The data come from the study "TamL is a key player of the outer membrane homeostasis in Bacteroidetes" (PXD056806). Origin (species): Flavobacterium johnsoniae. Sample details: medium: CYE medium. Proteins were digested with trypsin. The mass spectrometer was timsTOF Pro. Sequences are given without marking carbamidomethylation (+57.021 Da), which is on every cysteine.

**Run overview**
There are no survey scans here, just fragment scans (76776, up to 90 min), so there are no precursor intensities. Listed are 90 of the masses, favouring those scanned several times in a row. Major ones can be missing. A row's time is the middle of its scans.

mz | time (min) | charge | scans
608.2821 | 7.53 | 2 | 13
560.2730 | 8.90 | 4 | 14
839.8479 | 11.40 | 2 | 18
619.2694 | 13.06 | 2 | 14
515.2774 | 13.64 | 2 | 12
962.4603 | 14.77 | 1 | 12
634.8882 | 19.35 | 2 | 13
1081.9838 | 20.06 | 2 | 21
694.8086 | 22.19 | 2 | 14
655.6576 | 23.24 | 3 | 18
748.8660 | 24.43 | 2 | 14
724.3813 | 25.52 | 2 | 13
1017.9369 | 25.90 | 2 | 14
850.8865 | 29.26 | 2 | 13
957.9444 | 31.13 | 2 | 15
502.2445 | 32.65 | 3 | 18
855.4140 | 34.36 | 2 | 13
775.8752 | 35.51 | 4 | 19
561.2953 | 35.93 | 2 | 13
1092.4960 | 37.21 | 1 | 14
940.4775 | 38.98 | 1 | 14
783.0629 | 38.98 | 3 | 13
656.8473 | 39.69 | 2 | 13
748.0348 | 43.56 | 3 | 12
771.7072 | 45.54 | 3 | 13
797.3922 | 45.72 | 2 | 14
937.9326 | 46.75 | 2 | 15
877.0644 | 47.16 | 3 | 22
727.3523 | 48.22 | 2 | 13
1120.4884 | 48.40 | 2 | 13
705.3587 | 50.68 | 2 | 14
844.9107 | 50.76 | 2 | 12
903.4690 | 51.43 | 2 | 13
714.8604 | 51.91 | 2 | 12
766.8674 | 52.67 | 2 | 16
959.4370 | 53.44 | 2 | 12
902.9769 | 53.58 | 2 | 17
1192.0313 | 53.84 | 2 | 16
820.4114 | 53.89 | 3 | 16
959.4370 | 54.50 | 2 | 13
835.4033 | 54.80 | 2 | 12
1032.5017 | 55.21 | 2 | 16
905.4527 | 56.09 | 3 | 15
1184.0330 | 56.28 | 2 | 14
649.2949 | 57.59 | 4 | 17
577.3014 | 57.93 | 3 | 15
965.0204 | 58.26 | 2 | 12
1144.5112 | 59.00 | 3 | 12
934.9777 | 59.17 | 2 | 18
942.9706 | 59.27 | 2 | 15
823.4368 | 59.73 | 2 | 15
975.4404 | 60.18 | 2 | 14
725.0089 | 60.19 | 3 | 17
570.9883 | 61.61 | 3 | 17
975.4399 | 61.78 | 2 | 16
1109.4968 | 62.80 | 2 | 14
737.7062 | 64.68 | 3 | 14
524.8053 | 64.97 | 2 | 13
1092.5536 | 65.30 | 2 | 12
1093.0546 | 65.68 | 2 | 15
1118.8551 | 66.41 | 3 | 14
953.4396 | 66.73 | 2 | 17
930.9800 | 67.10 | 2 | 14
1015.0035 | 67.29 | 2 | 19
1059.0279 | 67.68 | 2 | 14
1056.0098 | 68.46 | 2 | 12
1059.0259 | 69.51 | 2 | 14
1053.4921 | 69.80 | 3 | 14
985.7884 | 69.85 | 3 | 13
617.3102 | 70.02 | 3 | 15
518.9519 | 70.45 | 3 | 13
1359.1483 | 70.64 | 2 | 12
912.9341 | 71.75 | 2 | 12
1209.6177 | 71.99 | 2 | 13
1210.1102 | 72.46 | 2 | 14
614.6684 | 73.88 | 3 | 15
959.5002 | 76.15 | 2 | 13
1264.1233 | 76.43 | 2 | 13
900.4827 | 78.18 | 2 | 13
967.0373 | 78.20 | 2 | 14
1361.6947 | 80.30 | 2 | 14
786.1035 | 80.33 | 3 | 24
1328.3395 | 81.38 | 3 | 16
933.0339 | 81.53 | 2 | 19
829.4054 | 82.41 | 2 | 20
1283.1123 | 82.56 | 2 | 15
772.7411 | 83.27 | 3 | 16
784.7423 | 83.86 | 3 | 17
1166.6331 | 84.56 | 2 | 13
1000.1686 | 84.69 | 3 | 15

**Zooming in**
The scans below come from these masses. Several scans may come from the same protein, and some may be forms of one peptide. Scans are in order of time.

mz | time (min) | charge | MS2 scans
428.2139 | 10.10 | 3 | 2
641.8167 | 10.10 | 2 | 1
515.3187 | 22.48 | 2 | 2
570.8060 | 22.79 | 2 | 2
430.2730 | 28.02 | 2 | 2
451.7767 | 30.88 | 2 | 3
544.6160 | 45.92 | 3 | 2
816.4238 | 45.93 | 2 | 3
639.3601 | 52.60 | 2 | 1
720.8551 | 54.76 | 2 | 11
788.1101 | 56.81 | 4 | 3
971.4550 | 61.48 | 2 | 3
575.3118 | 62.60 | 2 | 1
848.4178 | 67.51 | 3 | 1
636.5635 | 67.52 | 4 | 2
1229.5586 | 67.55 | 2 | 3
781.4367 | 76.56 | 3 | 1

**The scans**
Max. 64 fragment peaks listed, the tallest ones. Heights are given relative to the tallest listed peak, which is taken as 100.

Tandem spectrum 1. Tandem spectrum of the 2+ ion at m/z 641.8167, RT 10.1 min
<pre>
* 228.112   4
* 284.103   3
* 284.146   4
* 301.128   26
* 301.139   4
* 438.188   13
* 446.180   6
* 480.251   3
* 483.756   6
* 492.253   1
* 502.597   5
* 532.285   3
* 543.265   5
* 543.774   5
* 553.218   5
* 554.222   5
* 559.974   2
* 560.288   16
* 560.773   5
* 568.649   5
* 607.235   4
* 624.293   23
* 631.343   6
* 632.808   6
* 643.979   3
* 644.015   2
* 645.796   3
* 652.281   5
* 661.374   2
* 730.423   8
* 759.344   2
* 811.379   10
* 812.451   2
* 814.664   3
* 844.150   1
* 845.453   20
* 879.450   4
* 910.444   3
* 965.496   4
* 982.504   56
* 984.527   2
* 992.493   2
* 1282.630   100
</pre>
Assigned peaks: 532.285 -> y5; 631.343 -> y6; 730.423 -> y7; 845.453 -> y8; 982.504 -> y9; 560.288 -> y10++; 301.128 -> b2; 438.188 -> b3; 553.218 -> b4; 652.281 -> b5; 965.496 -> y9-NH3; 624.293 -> a5; 632.808 -> prec-H2O++; 1282.630 -> prec
Top candidate: YHHDVVGVNSR - 99%
Source protein: dTDP-4-amino-4,6-dideoxygalactose transaminase (SAMN05444388_101182, A0A1M5FZG8)

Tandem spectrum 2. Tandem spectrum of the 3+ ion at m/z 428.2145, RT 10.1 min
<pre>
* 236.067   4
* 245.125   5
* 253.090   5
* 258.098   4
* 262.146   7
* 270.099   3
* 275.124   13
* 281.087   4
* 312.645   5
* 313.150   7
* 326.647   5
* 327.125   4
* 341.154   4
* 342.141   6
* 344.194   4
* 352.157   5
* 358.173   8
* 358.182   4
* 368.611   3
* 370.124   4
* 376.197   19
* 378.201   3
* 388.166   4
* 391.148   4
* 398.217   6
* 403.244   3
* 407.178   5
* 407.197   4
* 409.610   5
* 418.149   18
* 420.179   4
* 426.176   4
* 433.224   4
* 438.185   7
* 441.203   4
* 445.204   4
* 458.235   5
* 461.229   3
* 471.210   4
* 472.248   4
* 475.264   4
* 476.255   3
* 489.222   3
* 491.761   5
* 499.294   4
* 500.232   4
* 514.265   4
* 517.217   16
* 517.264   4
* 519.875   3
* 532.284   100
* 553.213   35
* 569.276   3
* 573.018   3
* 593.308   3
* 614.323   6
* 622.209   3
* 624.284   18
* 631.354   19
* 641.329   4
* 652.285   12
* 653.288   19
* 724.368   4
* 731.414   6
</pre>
The same neutral mass as scan 1, in a different charge state and at about the same time. Recurring here: scan 1's b3, b4, b5, y5 and y6.
Assigned peaks: 376.197 -> y3; 475.264 -> y4; 532.284 -> y5; 631.354 -> y6; 491.761 -> y9++; 438.185 -> b3; 553.213 -> b4; 652.285 -> b5; 326.647 -> b5++; 245.125 -> y2-NH3; 358.182 -> y3-H2O; 458.235 -> y4-NH3; 614.323 -> y6-NH3; 420.179 -> b3-H2O; 275.124 -> HH internal; 358.173 -> GVNS internal; 489.222 -> HHDV internal
Top candidate: YHHDVVGVNSR - 99%
Source protein: dTDP-4-amino-4,6-dideoxygalactose transaminase (SAMN05444388_101182, A0A1M5FZG8)

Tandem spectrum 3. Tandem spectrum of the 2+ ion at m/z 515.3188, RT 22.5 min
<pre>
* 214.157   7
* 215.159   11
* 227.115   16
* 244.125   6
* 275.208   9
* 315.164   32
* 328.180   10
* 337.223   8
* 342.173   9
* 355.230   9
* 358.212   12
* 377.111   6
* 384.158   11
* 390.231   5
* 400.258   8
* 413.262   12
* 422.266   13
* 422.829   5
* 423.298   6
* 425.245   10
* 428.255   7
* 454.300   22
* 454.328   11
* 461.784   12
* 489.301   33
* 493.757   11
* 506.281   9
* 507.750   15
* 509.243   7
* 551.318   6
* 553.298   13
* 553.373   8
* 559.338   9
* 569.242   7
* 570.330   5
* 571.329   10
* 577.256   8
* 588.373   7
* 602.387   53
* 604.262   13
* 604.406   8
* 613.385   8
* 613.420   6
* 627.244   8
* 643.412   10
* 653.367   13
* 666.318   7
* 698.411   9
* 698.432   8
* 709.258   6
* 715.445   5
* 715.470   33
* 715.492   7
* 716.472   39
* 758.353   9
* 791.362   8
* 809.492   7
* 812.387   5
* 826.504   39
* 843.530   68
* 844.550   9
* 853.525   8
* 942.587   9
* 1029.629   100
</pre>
Assigned peaks: 275.208 -> y2; 390.231 -> y3; 489.301 -> y4; 602.387 -> y5; 715.470 -> y6; 843.530 -> y7; 422.266 -> y7++; 942.587 -> y8; 315.164 -> b3; 428.255 -> b4; 698.432 -> y6-NH3; 826.504 -> y7-NH3; 413.262 -> y7-H2O++; 1029.629 -> prec; 355.230 -> QII internal; 454.300 -> VQII internal
Top candidate: SVQIIVDKK - 99%
Source protein: beta-N-acetylhexosaminidase (Fjoh_4808, A5FAG5)

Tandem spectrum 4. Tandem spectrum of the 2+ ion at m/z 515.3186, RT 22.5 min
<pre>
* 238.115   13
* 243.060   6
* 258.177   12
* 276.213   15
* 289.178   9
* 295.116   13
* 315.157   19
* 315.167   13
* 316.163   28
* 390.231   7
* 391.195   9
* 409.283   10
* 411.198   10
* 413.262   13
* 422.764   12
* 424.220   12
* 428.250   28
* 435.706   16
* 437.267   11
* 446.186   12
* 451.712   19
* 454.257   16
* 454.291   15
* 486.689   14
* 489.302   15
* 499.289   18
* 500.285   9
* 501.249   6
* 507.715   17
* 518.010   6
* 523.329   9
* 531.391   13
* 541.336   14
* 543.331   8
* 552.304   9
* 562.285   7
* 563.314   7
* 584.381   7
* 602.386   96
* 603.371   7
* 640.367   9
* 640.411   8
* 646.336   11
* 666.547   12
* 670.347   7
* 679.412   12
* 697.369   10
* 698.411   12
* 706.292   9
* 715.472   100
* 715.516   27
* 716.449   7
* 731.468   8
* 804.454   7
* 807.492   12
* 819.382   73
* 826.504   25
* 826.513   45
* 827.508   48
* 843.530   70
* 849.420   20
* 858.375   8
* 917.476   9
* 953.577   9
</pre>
The same precursor as scan 3 and at about the same time. Shared peaks include that scan's b3, b4, y3, y4, y5, y6 and y7.
Assigned peaks: 390.231 -> y3; 489.302 -> y4; 602.386 -> y5; 715.472 -> y6; 843.530 -> y7; 315.167 -> b3; 428.250 -> b4; 541.336 -> b5; 640.411 -> b6; 584.381 -> y5-H2O; 826.504 -> y7-NH3; 413.262 -> y7-H2O++; 523.329 -> b5-H2O
Top candidate: SVQIIVDKK - 99%
Source protein: beta-N-acetylhexosaminidase (Fjoh_4808, A5FAG5)

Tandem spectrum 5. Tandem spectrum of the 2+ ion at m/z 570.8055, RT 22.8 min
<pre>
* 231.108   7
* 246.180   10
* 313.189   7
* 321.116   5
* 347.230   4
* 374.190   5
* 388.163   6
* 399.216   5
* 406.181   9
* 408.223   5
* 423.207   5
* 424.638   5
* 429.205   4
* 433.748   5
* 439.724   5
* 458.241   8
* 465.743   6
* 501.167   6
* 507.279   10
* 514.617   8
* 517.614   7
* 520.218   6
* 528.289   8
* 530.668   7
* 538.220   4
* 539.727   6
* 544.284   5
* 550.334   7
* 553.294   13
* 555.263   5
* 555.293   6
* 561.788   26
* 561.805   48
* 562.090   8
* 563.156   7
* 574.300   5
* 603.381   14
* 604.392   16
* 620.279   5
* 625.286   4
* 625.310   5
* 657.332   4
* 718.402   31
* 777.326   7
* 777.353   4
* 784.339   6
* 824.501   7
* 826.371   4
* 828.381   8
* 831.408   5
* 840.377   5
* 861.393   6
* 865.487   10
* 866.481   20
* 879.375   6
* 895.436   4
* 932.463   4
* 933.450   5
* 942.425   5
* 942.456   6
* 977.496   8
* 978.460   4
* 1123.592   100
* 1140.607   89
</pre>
Assigned peaks: 246.180 -> y2; 347.230 -> y3; 603.381 -> y5; 718.402 -> y6; 865.487 -> y7; 423.207 -> b3; 538.220 -> b4; 895.436 -> b7; 406.181 -> b3-NH3; 520.218 -> b4-H2O; 777.353 -> b6-NH3; 561.805 -> prec-H2O++; 1140.607 -> prec
Top candidate: QFFDKQTVK - 99%
Source protein: beta-N-acetylhexosaminidase (Fjoh_4808, A5FAG5)

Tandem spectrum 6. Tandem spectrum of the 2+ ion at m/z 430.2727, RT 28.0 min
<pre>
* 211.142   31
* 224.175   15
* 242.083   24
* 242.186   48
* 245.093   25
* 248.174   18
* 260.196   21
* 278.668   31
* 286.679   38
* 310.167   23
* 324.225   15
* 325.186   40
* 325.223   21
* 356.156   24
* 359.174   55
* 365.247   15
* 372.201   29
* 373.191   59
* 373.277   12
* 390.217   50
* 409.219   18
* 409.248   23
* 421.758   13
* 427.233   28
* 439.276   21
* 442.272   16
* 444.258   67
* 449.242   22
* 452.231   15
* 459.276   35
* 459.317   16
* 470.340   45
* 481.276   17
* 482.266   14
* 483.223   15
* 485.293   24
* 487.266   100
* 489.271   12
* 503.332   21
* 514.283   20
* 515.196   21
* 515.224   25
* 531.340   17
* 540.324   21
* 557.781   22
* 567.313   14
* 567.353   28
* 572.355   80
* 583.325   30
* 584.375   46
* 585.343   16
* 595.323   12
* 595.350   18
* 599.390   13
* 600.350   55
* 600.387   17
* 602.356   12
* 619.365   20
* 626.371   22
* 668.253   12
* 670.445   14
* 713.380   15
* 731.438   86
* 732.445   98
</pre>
Assigned peaks: 260.196 -> y2; 373.277 -> y3; 470.340 -> y4; 584.375 -> y5; 731.438 -> y6; 390.217 -> b3; 487.266 -> b4; 600.350 -> b5; 242.186 -> y2-H2O; 567.353 -> y5-NH3; 372.201 -> b3-H2O; 373.191 -> b3-NH3; 583.325 -> b5-NH3; 248.174 -> a2; 572.355 -> a5; 421.758 -> prec-NH3++; 324.225 -> PIL internal; 325.186 -> NPI internal
Top candidate: KFNPILK - 90%
Source protein: Large ribosomal subunit protein bL33 (rpmG, A5F9Z0)

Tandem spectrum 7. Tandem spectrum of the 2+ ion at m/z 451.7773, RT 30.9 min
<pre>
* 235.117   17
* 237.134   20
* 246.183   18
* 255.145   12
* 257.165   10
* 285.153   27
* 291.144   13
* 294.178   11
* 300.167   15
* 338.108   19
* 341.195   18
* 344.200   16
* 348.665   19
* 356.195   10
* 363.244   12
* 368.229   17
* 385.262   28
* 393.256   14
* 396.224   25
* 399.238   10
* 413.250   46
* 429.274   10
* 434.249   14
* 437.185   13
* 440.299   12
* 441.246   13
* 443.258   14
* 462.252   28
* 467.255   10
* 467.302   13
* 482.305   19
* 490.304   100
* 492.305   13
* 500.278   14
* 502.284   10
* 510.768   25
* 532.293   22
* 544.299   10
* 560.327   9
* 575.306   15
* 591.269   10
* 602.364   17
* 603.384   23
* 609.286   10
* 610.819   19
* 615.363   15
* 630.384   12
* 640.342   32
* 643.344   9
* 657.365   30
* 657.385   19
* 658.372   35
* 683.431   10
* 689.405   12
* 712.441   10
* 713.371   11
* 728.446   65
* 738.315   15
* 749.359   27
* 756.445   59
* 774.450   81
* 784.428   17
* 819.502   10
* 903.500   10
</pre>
Assigned peaks: 246.183 -> y2; 393.256 -> y3; 490.304 -> y4; 603.384 -> y5; 774.450 -> y7; 300.167 -> b3; 413.250 -> b4; 657.365 -> b6; 756.445 -> b7; 396.224 -> b4-NH3; 640.342 -> b6-NH3; 728.446 -> a7; 443.258 -> prec-NH3++; 344.200 -> PFV internal
Top candidate: KGNIPFVK - 99%
Source protein: beta-N-acetylhexosaminidase (Fjoh_4808, A5FAG5)

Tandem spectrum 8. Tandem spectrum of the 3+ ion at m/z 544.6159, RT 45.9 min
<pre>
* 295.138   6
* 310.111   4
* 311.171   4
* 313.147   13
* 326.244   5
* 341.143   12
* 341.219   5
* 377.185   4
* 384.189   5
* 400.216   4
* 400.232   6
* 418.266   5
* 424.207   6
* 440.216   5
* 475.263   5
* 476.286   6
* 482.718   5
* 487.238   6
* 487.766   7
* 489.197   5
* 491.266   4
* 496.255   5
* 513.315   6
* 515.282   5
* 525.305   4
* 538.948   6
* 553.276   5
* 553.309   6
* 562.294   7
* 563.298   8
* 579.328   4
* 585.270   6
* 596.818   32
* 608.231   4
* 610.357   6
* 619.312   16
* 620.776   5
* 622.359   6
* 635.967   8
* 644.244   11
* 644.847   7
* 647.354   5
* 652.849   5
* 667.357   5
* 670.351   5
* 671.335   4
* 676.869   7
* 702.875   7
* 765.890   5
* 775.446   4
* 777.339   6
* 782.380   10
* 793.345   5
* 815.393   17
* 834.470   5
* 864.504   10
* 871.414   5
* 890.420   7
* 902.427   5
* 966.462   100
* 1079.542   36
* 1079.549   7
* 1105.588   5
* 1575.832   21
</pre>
Assigned peaks: 475.263 -> y4; 562.294 -> y5; 619.312 -> y6; 782.380 -> y7; 966.462 -> y9; 1079.549 -> y10; 596.818 -> y11++; 341.143 -> b4; 440.216 -> b5; 400.232 -> y3-H2O; 538.948 -> prec-NH3+++; 326.244 -> VLL internal
Top candidate: GPGEVLLPSYGSGDKR - 99%
Source protein: beta-N-acetylhexosaminidase (Fjoh_4808, A5FAG5)

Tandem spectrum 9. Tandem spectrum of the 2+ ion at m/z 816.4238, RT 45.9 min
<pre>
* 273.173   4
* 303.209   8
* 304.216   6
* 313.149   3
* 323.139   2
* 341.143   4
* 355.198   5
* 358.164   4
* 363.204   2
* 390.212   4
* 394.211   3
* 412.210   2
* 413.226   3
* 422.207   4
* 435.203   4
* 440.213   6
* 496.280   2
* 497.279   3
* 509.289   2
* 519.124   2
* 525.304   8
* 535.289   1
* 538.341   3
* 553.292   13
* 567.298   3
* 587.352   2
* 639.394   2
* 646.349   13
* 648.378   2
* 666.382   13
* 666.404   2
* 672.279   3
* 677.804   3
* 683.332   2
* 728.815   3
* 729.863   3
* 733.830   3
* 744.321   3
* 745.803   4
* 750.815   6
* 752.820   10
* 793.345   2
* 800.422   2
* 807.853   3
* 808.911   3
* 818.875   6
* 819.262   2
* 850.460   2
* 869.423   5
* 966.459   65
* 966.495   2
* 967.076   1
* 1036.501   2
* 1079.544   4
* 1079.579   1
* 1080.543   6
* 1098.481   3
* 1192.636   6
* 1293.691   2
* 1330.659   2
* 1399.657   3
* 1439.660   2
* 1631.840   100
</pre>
Same neutral mass as scan 8, in a different charge state and at about the same time. Shared peaks include scan 8's b4, b5, y9 and y10.
Assigned peaks: 303.209 -> y2; 869.423 -> y8; 435.203 -> y8++; 966.459 -> y9; 1079.544 -> y10; 1192.636 -> y11; 646.349 -> y12++; 341.143 -> b4; 440.213 -> b5; 553.292 -> b6; 666.382 -> b7; 850.460 -> b9; 323.139 -> b4-H2O; 422.207 -> b5-H2O; 535.289 -> b6-H2O; 648.378 -> b7-H2O; 313.149 -> a4; 525.304 -> a6
Top candidate: GPGEVLLPSYGSGDKR - 90%
Source protein: beta-N-acetylhexosaminidase (Fjoh_4808, A5FAG5)

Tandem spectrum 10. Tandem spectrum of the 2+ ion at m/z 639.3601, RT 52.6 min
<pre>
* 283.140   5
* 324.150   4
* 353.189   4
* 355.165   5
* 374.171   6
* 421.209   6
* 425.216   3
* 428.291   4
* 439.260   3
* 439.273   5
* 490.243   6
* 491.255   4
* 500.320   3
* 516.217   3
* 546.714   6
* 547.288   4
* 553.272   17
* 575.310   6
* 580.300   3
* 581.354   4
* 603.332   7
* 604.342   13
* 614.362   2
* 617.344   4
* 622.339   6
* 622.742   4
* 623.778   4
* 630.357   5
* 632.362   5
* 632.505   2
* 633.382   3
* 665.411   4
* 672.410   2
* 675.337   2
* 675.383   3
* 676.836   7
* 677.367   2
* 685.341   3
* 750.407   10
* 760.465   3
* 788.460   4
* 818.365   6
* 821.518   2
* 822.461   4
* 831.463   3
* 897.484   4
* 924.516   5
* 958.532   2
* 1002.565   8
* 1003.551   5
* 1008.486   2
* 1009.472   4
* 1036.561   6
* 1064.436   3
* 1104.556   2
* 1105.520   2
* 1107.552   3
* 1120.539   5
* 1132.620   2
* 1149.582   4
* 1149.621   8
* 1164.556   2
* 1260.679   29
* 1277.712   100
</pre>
Assigned peaks: 490.243 -> y4; 603.332 -> y5; 750.407 -> y6; 1149.621 -> y10; 575.310 -> y10++; 675.383 -> b6; 788.460 -> b7; 1002.565 -> b9; 439.273 -> b4-H2O; 630.357 -> prec-H2O++; 1277.712 -> prec
Top candidate: KNTIAFLVDEK - 98%
Source protein: beta-N-acetylhexosaminidase (Fjoh_4808, A5FAG5)

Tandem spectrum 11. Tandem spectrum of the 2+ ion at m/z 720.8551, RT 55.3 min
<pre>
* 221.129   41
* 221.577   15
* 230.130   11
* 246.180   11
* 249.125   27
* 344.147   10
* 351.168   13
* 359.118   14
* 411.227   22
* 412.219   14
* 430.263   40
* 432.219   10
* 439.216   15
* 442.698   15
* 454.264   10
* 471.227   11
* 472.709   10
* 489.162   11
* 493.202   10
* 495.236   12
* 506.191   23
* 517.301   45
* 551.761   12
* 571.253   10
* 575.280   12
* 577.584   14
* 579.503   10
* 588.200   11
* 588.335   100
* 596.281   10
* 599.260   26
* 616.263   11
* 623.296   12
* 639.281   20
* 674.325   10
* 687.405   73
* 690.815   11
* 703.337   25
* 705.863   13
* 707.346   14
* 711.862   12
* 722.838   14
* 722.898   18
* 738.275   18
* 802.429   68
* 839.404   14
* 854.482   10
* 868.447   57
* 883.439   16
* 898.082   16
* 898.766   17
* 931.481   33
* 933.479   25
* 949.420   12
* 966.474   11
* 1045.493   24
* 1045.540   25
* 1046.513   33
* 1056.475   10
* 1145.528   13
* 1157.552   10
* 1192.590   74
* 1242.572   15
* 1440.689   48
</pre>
Assigned peaks: 246.180 -> y2; 430.263 -> y4; 517.301 -> y5; 588.335 -> y6; 687.405 -> y7; 802.429 -> y8; 931.481 -> y9; 1192.590 -> y11; 249.125 -> b2; 639.281 -> b5; 493.202 -> b4-NH3; 221.129 -> a2; 711.862 -> prec-H2O++; 344.147 -> EDV internal; 506.191 -> FNED internal
Top candidate: TFFNEDVASPSVK - 99%
Source protein: beta-N-acetylhexosaminidase (Fjoh_4808, A5FAG5)

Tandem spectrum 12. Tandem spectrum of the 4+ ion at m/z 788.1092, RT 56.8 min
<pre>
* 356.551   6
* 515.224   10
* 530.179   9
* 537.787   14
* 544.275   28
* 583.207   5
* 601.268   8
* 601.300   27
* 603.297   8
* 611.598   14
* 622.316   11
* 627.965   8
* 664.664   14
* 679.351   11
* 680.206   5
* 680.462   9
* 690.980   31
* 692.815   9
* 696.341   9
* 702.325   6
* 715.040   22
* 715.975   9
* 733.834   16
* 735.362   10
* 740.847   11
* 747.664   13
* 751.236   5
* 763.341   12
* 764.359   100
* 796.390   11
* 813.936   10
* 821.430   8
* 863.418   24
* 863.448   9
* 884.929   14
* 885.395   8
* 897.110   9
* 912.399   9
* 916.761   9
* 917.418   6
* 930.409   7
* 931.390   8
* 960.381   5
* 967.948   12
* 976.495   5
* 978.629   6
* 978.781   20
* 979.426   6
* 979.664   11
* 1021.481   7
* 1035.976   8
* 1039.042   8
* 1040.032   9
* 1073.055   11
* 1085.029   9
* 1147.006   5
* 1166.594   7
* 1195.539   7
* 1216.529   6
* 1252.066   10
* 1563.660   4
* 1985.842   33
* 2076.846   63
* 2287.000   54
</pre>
Assigned peaks: 544.275 -> y5; 601.300 -> y6; 764.359 -> y7; 863.418 -> y8; 976.495 -> y9; 967.948 -> y17++; 916.761 -> y25+++; 515.224 -> b5; 601.268 -> b17+++; 2076.846 -> b19; 2287.000 -> b21; 1216.529 -> y22-NH3++; 1252.066 -> y23-NH3++
Top candidate: GCPSLDADKDGVLDKDDDCPLVYGPADNK - 90%
Source protein: OmpA/MotB domain protein (Fjoh_2321, A5FHI0)

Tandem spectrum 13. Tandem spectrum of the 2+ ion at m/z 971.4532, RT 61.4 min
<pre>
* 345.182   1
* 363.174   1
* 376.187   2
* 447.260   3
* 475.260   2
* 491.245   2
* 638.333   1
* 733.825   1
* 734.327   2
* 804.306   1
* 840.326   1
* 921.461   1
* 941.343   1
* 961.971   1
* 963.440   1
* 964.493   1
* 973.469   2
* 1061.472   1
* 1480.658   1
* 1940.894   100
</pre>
Assigned peaks: 734.327 -> y12++; 376.187 -> b3; 475.260 -> b4; 345.182 -> y3-H2O; 447.260 -> a4
Top candidate: LFDVYKDGYDFDTESK - 60%; anything else - 40%
Source protein: OmpA/MotB domain protein (Fjoh_2321, A5FHI0) (or a close relative), if the peptide is right

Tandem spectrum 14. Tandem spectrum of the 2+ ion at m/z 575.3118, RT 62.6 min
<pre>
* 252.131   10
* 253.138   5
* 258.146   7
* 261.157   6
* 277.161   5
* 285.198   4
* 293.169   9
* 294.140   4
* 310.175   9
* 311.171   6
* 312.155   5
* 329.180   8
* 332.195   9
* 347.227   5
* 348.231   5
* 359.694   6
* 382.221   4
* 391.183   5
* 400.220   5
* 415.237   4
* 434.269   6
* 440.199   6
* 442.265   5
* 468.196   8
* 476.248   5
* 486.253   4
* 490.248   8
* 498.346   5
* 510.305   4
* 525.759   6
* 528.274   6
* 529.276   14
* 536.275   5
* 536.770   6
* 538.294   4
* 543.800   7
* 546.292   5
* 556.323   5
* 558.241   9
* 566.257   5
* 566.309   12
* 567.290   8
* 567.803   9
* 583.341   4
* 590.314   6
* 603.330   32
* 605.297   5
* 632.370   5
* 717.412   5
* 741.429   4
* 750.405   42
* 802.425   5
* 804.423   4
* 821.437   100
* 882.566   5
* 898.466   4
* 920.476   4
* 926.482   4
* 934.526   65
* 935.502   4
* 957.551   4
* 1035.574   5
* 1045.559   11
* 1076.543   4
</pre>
Compared with scan 10, this peptide measures about 128.10 Da lighter. Recurring here: scan 10's y4, y5 and y6.
Assigned peaks: 391.183 -> y3; 490.248 -> y4; 603.330 -> y5; 750.405 -> y6; 821.437 -> y7; 934.526 -> y8; 1035.574 -> y9; 329.180 -> b3; 400.220 -> b4; 258.146 -> y2-H2O; 293.169 -> y5-H2O++; 311.171 -> b3-H2O; 312.155 -> b3-NH3; 529.276 -> b5-H2O; 741.429 -> b7-H2O; 566.309 -> prec-H2O++; 332.195 -> IAF internal
Top candidate: NTIAFLVDEK - 99%
Source protein: beta-N-acetylhexosaminidase (Fjoh_4808, A5FAG5)

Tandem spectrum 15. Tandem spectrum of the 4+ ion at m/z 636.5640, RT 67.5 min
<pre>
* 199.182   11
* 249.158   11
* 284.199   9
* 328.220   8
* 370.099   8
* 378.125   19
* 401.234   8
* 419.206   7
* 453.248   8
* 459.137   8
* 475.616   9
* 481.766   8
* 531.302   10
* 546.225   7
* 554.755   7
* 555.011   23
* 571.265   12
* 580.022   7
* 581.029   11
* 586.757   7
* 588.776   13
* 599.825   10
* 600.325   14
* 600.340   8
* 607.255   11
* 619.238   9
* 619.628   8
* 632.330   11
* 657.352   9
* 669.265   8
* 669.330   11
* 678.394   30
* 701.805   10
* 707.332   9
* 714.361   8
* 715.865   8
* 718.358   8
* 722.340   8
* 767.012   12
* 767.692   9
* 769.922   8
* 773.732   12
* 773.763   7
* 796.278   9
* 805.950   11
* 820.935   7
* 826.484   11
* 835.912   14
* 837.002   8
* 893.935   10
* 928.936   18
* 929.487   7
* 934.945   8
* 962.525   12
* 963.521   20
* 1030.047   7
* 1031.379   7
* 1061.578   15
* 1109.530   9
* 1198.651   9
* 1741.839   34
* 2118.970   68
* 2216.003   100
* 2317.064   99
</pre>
Assigned peaks: 678.394 -> y5; 962.525 -> y7; 481.766 -> y7++; 1061.578 -> y8; 531.302 -> y8++; 1198.651 -> y9; 599.825 -> y9++; 657.352 -> y10++; 714.361 -> y11++; 835.912 -> y13++; 1741.839 -> y14; 928.936 -> y15++; 619.628 -> y15+++; 2118.970 -> y17; 2216.003 -> y18; 2317.064 -> y19; 580.022 -> y19++++; 328.220 -> b3; 199.182 -> a2; 600.325 -> y9++ 13C
Top candidate: IITPDFDANENDHVFHQYVLR - 99%
Source protein: dTDP-4-amino-4,6-dideoxygalactose transaminase (SAMN05444388_101182, A0A1M5FZG8)

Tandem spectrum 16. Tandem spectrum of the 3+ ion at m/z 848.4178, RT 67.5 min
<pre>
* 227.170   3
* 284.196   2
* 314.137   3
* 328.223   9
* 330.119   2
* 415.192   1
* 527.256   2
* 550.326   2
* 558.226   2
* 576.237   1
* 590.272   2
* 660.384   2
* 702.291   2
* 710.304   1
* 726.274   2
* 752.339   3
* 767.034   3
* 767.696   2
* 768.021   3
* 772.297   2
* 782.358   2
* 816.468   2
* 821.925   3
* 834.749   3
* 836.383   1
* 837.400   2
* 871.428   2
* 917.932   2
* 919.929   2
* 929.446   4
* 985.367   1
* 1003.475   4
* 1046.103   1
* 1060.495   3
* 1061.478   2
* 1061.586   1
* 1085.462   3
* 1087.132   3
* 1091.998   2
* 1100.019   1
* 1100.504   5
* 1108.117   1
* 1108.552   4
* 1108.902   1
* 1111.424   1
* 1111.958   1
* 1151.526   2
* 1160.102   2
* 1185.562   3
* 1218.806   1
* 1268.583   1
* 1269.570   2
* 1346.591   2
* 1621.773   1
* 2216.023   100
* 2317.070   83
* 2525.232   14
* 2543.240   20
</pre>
The same neutral mass as scan 15, at another charge and at about the same time. The peaks in common include that scan's b3, y8, y18 and y19.
Assigned peaks: 550.326 -> y4; 1061.586 -> y8; 871.428 -> y14++; 2216.023 -> y18; 2317.070 -> y19; 328.223 -> b3; 919.929 -> y15-H2O++; 782.358 -> b14-H2O++; 2543.240 -> prec; 314.137 -> TPD internal
Top candidate: IITPDFDANENDHVFHQYVLR - 90%
Source protein: dTDP-4-amino-4,6-dideoxygalactose transaminase (SAMN05444388_101182, A0A1M5FZG8)

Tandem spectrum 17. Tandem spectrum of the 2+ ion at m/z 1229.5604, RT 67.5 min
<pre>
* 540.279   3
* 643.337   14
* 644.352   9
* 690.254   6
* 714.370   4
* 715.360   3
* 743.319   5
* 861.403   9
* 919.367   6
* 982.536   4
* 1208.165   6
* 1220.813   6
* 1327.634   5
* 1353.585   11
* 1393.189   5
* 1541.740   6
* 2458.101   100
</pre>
Assigned peaks: 643.337 -> y6; 714.370 -> y7; 1327.634 -> y13; 690.254 -> b7; 2458.101 -> prec
Top candidate: DSDGDSLLDNVDACPAVAGPVENK - 60%; anything else - 40%
Source protein: OmpA/MotB domain protein (Fjoh_2321, A5FHI0), if the peptide is right

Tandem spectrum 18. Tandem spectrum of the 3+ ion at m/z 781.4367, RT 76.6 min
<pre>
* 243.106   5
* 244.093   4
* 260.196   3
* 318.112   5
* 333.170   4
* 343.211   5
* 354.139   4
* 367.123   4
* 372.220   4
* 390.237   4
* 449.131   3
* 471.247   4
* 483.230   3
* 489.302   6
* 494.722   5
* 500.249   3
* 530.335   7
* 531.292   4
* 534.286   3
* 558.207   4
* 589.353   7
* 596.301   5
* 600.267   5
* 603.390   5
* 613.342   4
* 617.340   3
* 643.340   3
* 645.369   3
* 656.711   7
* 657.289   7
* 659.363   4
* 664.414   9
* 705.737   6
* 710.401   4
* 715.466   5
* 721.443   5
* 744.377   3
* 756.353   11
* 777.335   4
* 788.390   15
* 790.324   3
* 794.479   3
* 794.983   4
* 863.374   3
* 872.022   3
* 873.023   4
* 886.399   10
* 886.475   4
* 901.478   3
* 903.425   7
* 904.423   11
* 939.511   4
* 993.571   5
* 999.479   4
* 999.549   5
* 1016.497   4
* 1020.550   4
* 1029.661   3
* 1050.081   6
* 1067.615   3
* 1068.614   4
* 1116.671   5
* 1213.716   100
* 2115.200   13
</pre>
Compared with scan 3, the neutral mass is about 1312.67 Da heavier. Recurring here: scan 3's y3, y4 and y6.
Assigned peaks: 390.237 -> y3; 489.302 -> y4; 715.466 -> y6; 1116.671 -> y10; 1213.716 -> y11; 872.022 -> y16++; 993.571 -> y18++; 600.267 -> b5; 657.289 -> b6; 756.353 -> b7; 903.425 -> b8; 1016.497 -> b9; 372.220 -> y3-H2O; 886.399 -> b8-NH3; 999.479 -> b9-NH3; 244.093 -> NE internal
Top candidate: VEQNEGVFIIPSSVQIIVDKK - 99%
Source protein: beta-N-acetylhexosaminidase (Fjoh_4808, A5FAG5)

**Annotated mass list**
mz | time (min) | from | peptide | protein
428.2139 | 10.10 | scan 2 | YHHDVVGVNSR | dTDP-4-amino-4,6-dideoxygalactose transaminase (A0A1M5FZG8)
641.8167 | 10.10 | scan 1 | YHHDVVGVNSR | dTDP-4-amino-4,6-dideoxygalactose transaminase (A0A1M5FZG8)
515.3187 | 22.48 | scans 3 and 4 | SVQIIVDKK | beta-N-acetylhexosaminidase (A5FAG5)
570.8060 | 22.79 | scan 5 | QFFDKQTVK | beta-N-acetylhexosaminidase (A5FAG5)
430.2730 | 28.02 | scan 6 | KFNPILK | rpmG
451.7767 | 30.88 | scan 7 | KGNIPFVK | beta-N-acetylhexosaminidase (A5FAG5)
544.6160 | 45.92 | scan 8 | GPGEVLLPSYGSGDKR | beta-N-acetylhexosaminidase (A5FAG5)
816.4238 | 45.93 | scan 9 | GPGEVLLPSYGSGDKR | beta-N-acetylhexosaminidase (A5FAG5)
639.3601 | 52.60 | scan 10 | KNTIAFLVDEK | beta-N-acetylhexosaminidase (A5FAG5)
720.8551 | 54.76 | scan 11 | TFFNEDVASPSVK | beta-N-acetylhexosaminidase (A5FAG5)
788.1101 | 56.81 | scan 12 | GCPSLDADKDGVLDKDDDCPLVYGPADNK | OmpA/MotB domain protein (A5FHI0)
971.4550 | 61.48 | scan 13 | LFDVYKDGYDFDTESK (uncertain) | OmpA/MotB domain protein (A5FHI0) (or a close relative), if the peptide is right
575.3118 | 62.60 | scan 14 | NTIAFLVDEK | beta-N-acetylhexosaminidase (A5FAG5)
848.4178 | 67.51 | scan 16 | IITPDFDANENDHVFHQYVLR | dTDP-4-amino-4,6-dideoxygalactose transaminase (A0A1M5FZG8)
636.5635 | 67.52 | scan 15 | IITPDFDANENDHVFHQYVLR | dTDP-4-amino-4,6-dideoxygalactose transaminase (A0A1M5FZG8)
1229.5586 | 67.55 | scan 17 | DSDGDSLLDNVDACPAVAGPVENK (uncertain) | OmpA/MotB domain protein (A5FHI0), if the peptide is right
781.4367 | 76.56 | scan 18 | VEQNEGVFIIPSSVQIIVDKK | beta-N-acetylhexosaminidase (A5FAG5)

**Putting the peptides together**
- Scans 1, 2, 15 and 16: 2 peptides of dTDP-4-amino-4,6-dideoxygalactose transaminase (SAMN05444388_101182, A0A1M5FZG8). These scans cover residues 226-236 and 276-296 of its 377 residues.
- Scans 3, 4, 5, 7, 8, 9, 10, 11, 14 and 18: 8 peptides of beta-N-acetylhexosaminidase (Fjoh_4808, A5FAG5). These scans cover residues 32-52, 82-92, 137-144, 163-171, 213-228 and 580-592 of its 834 residues.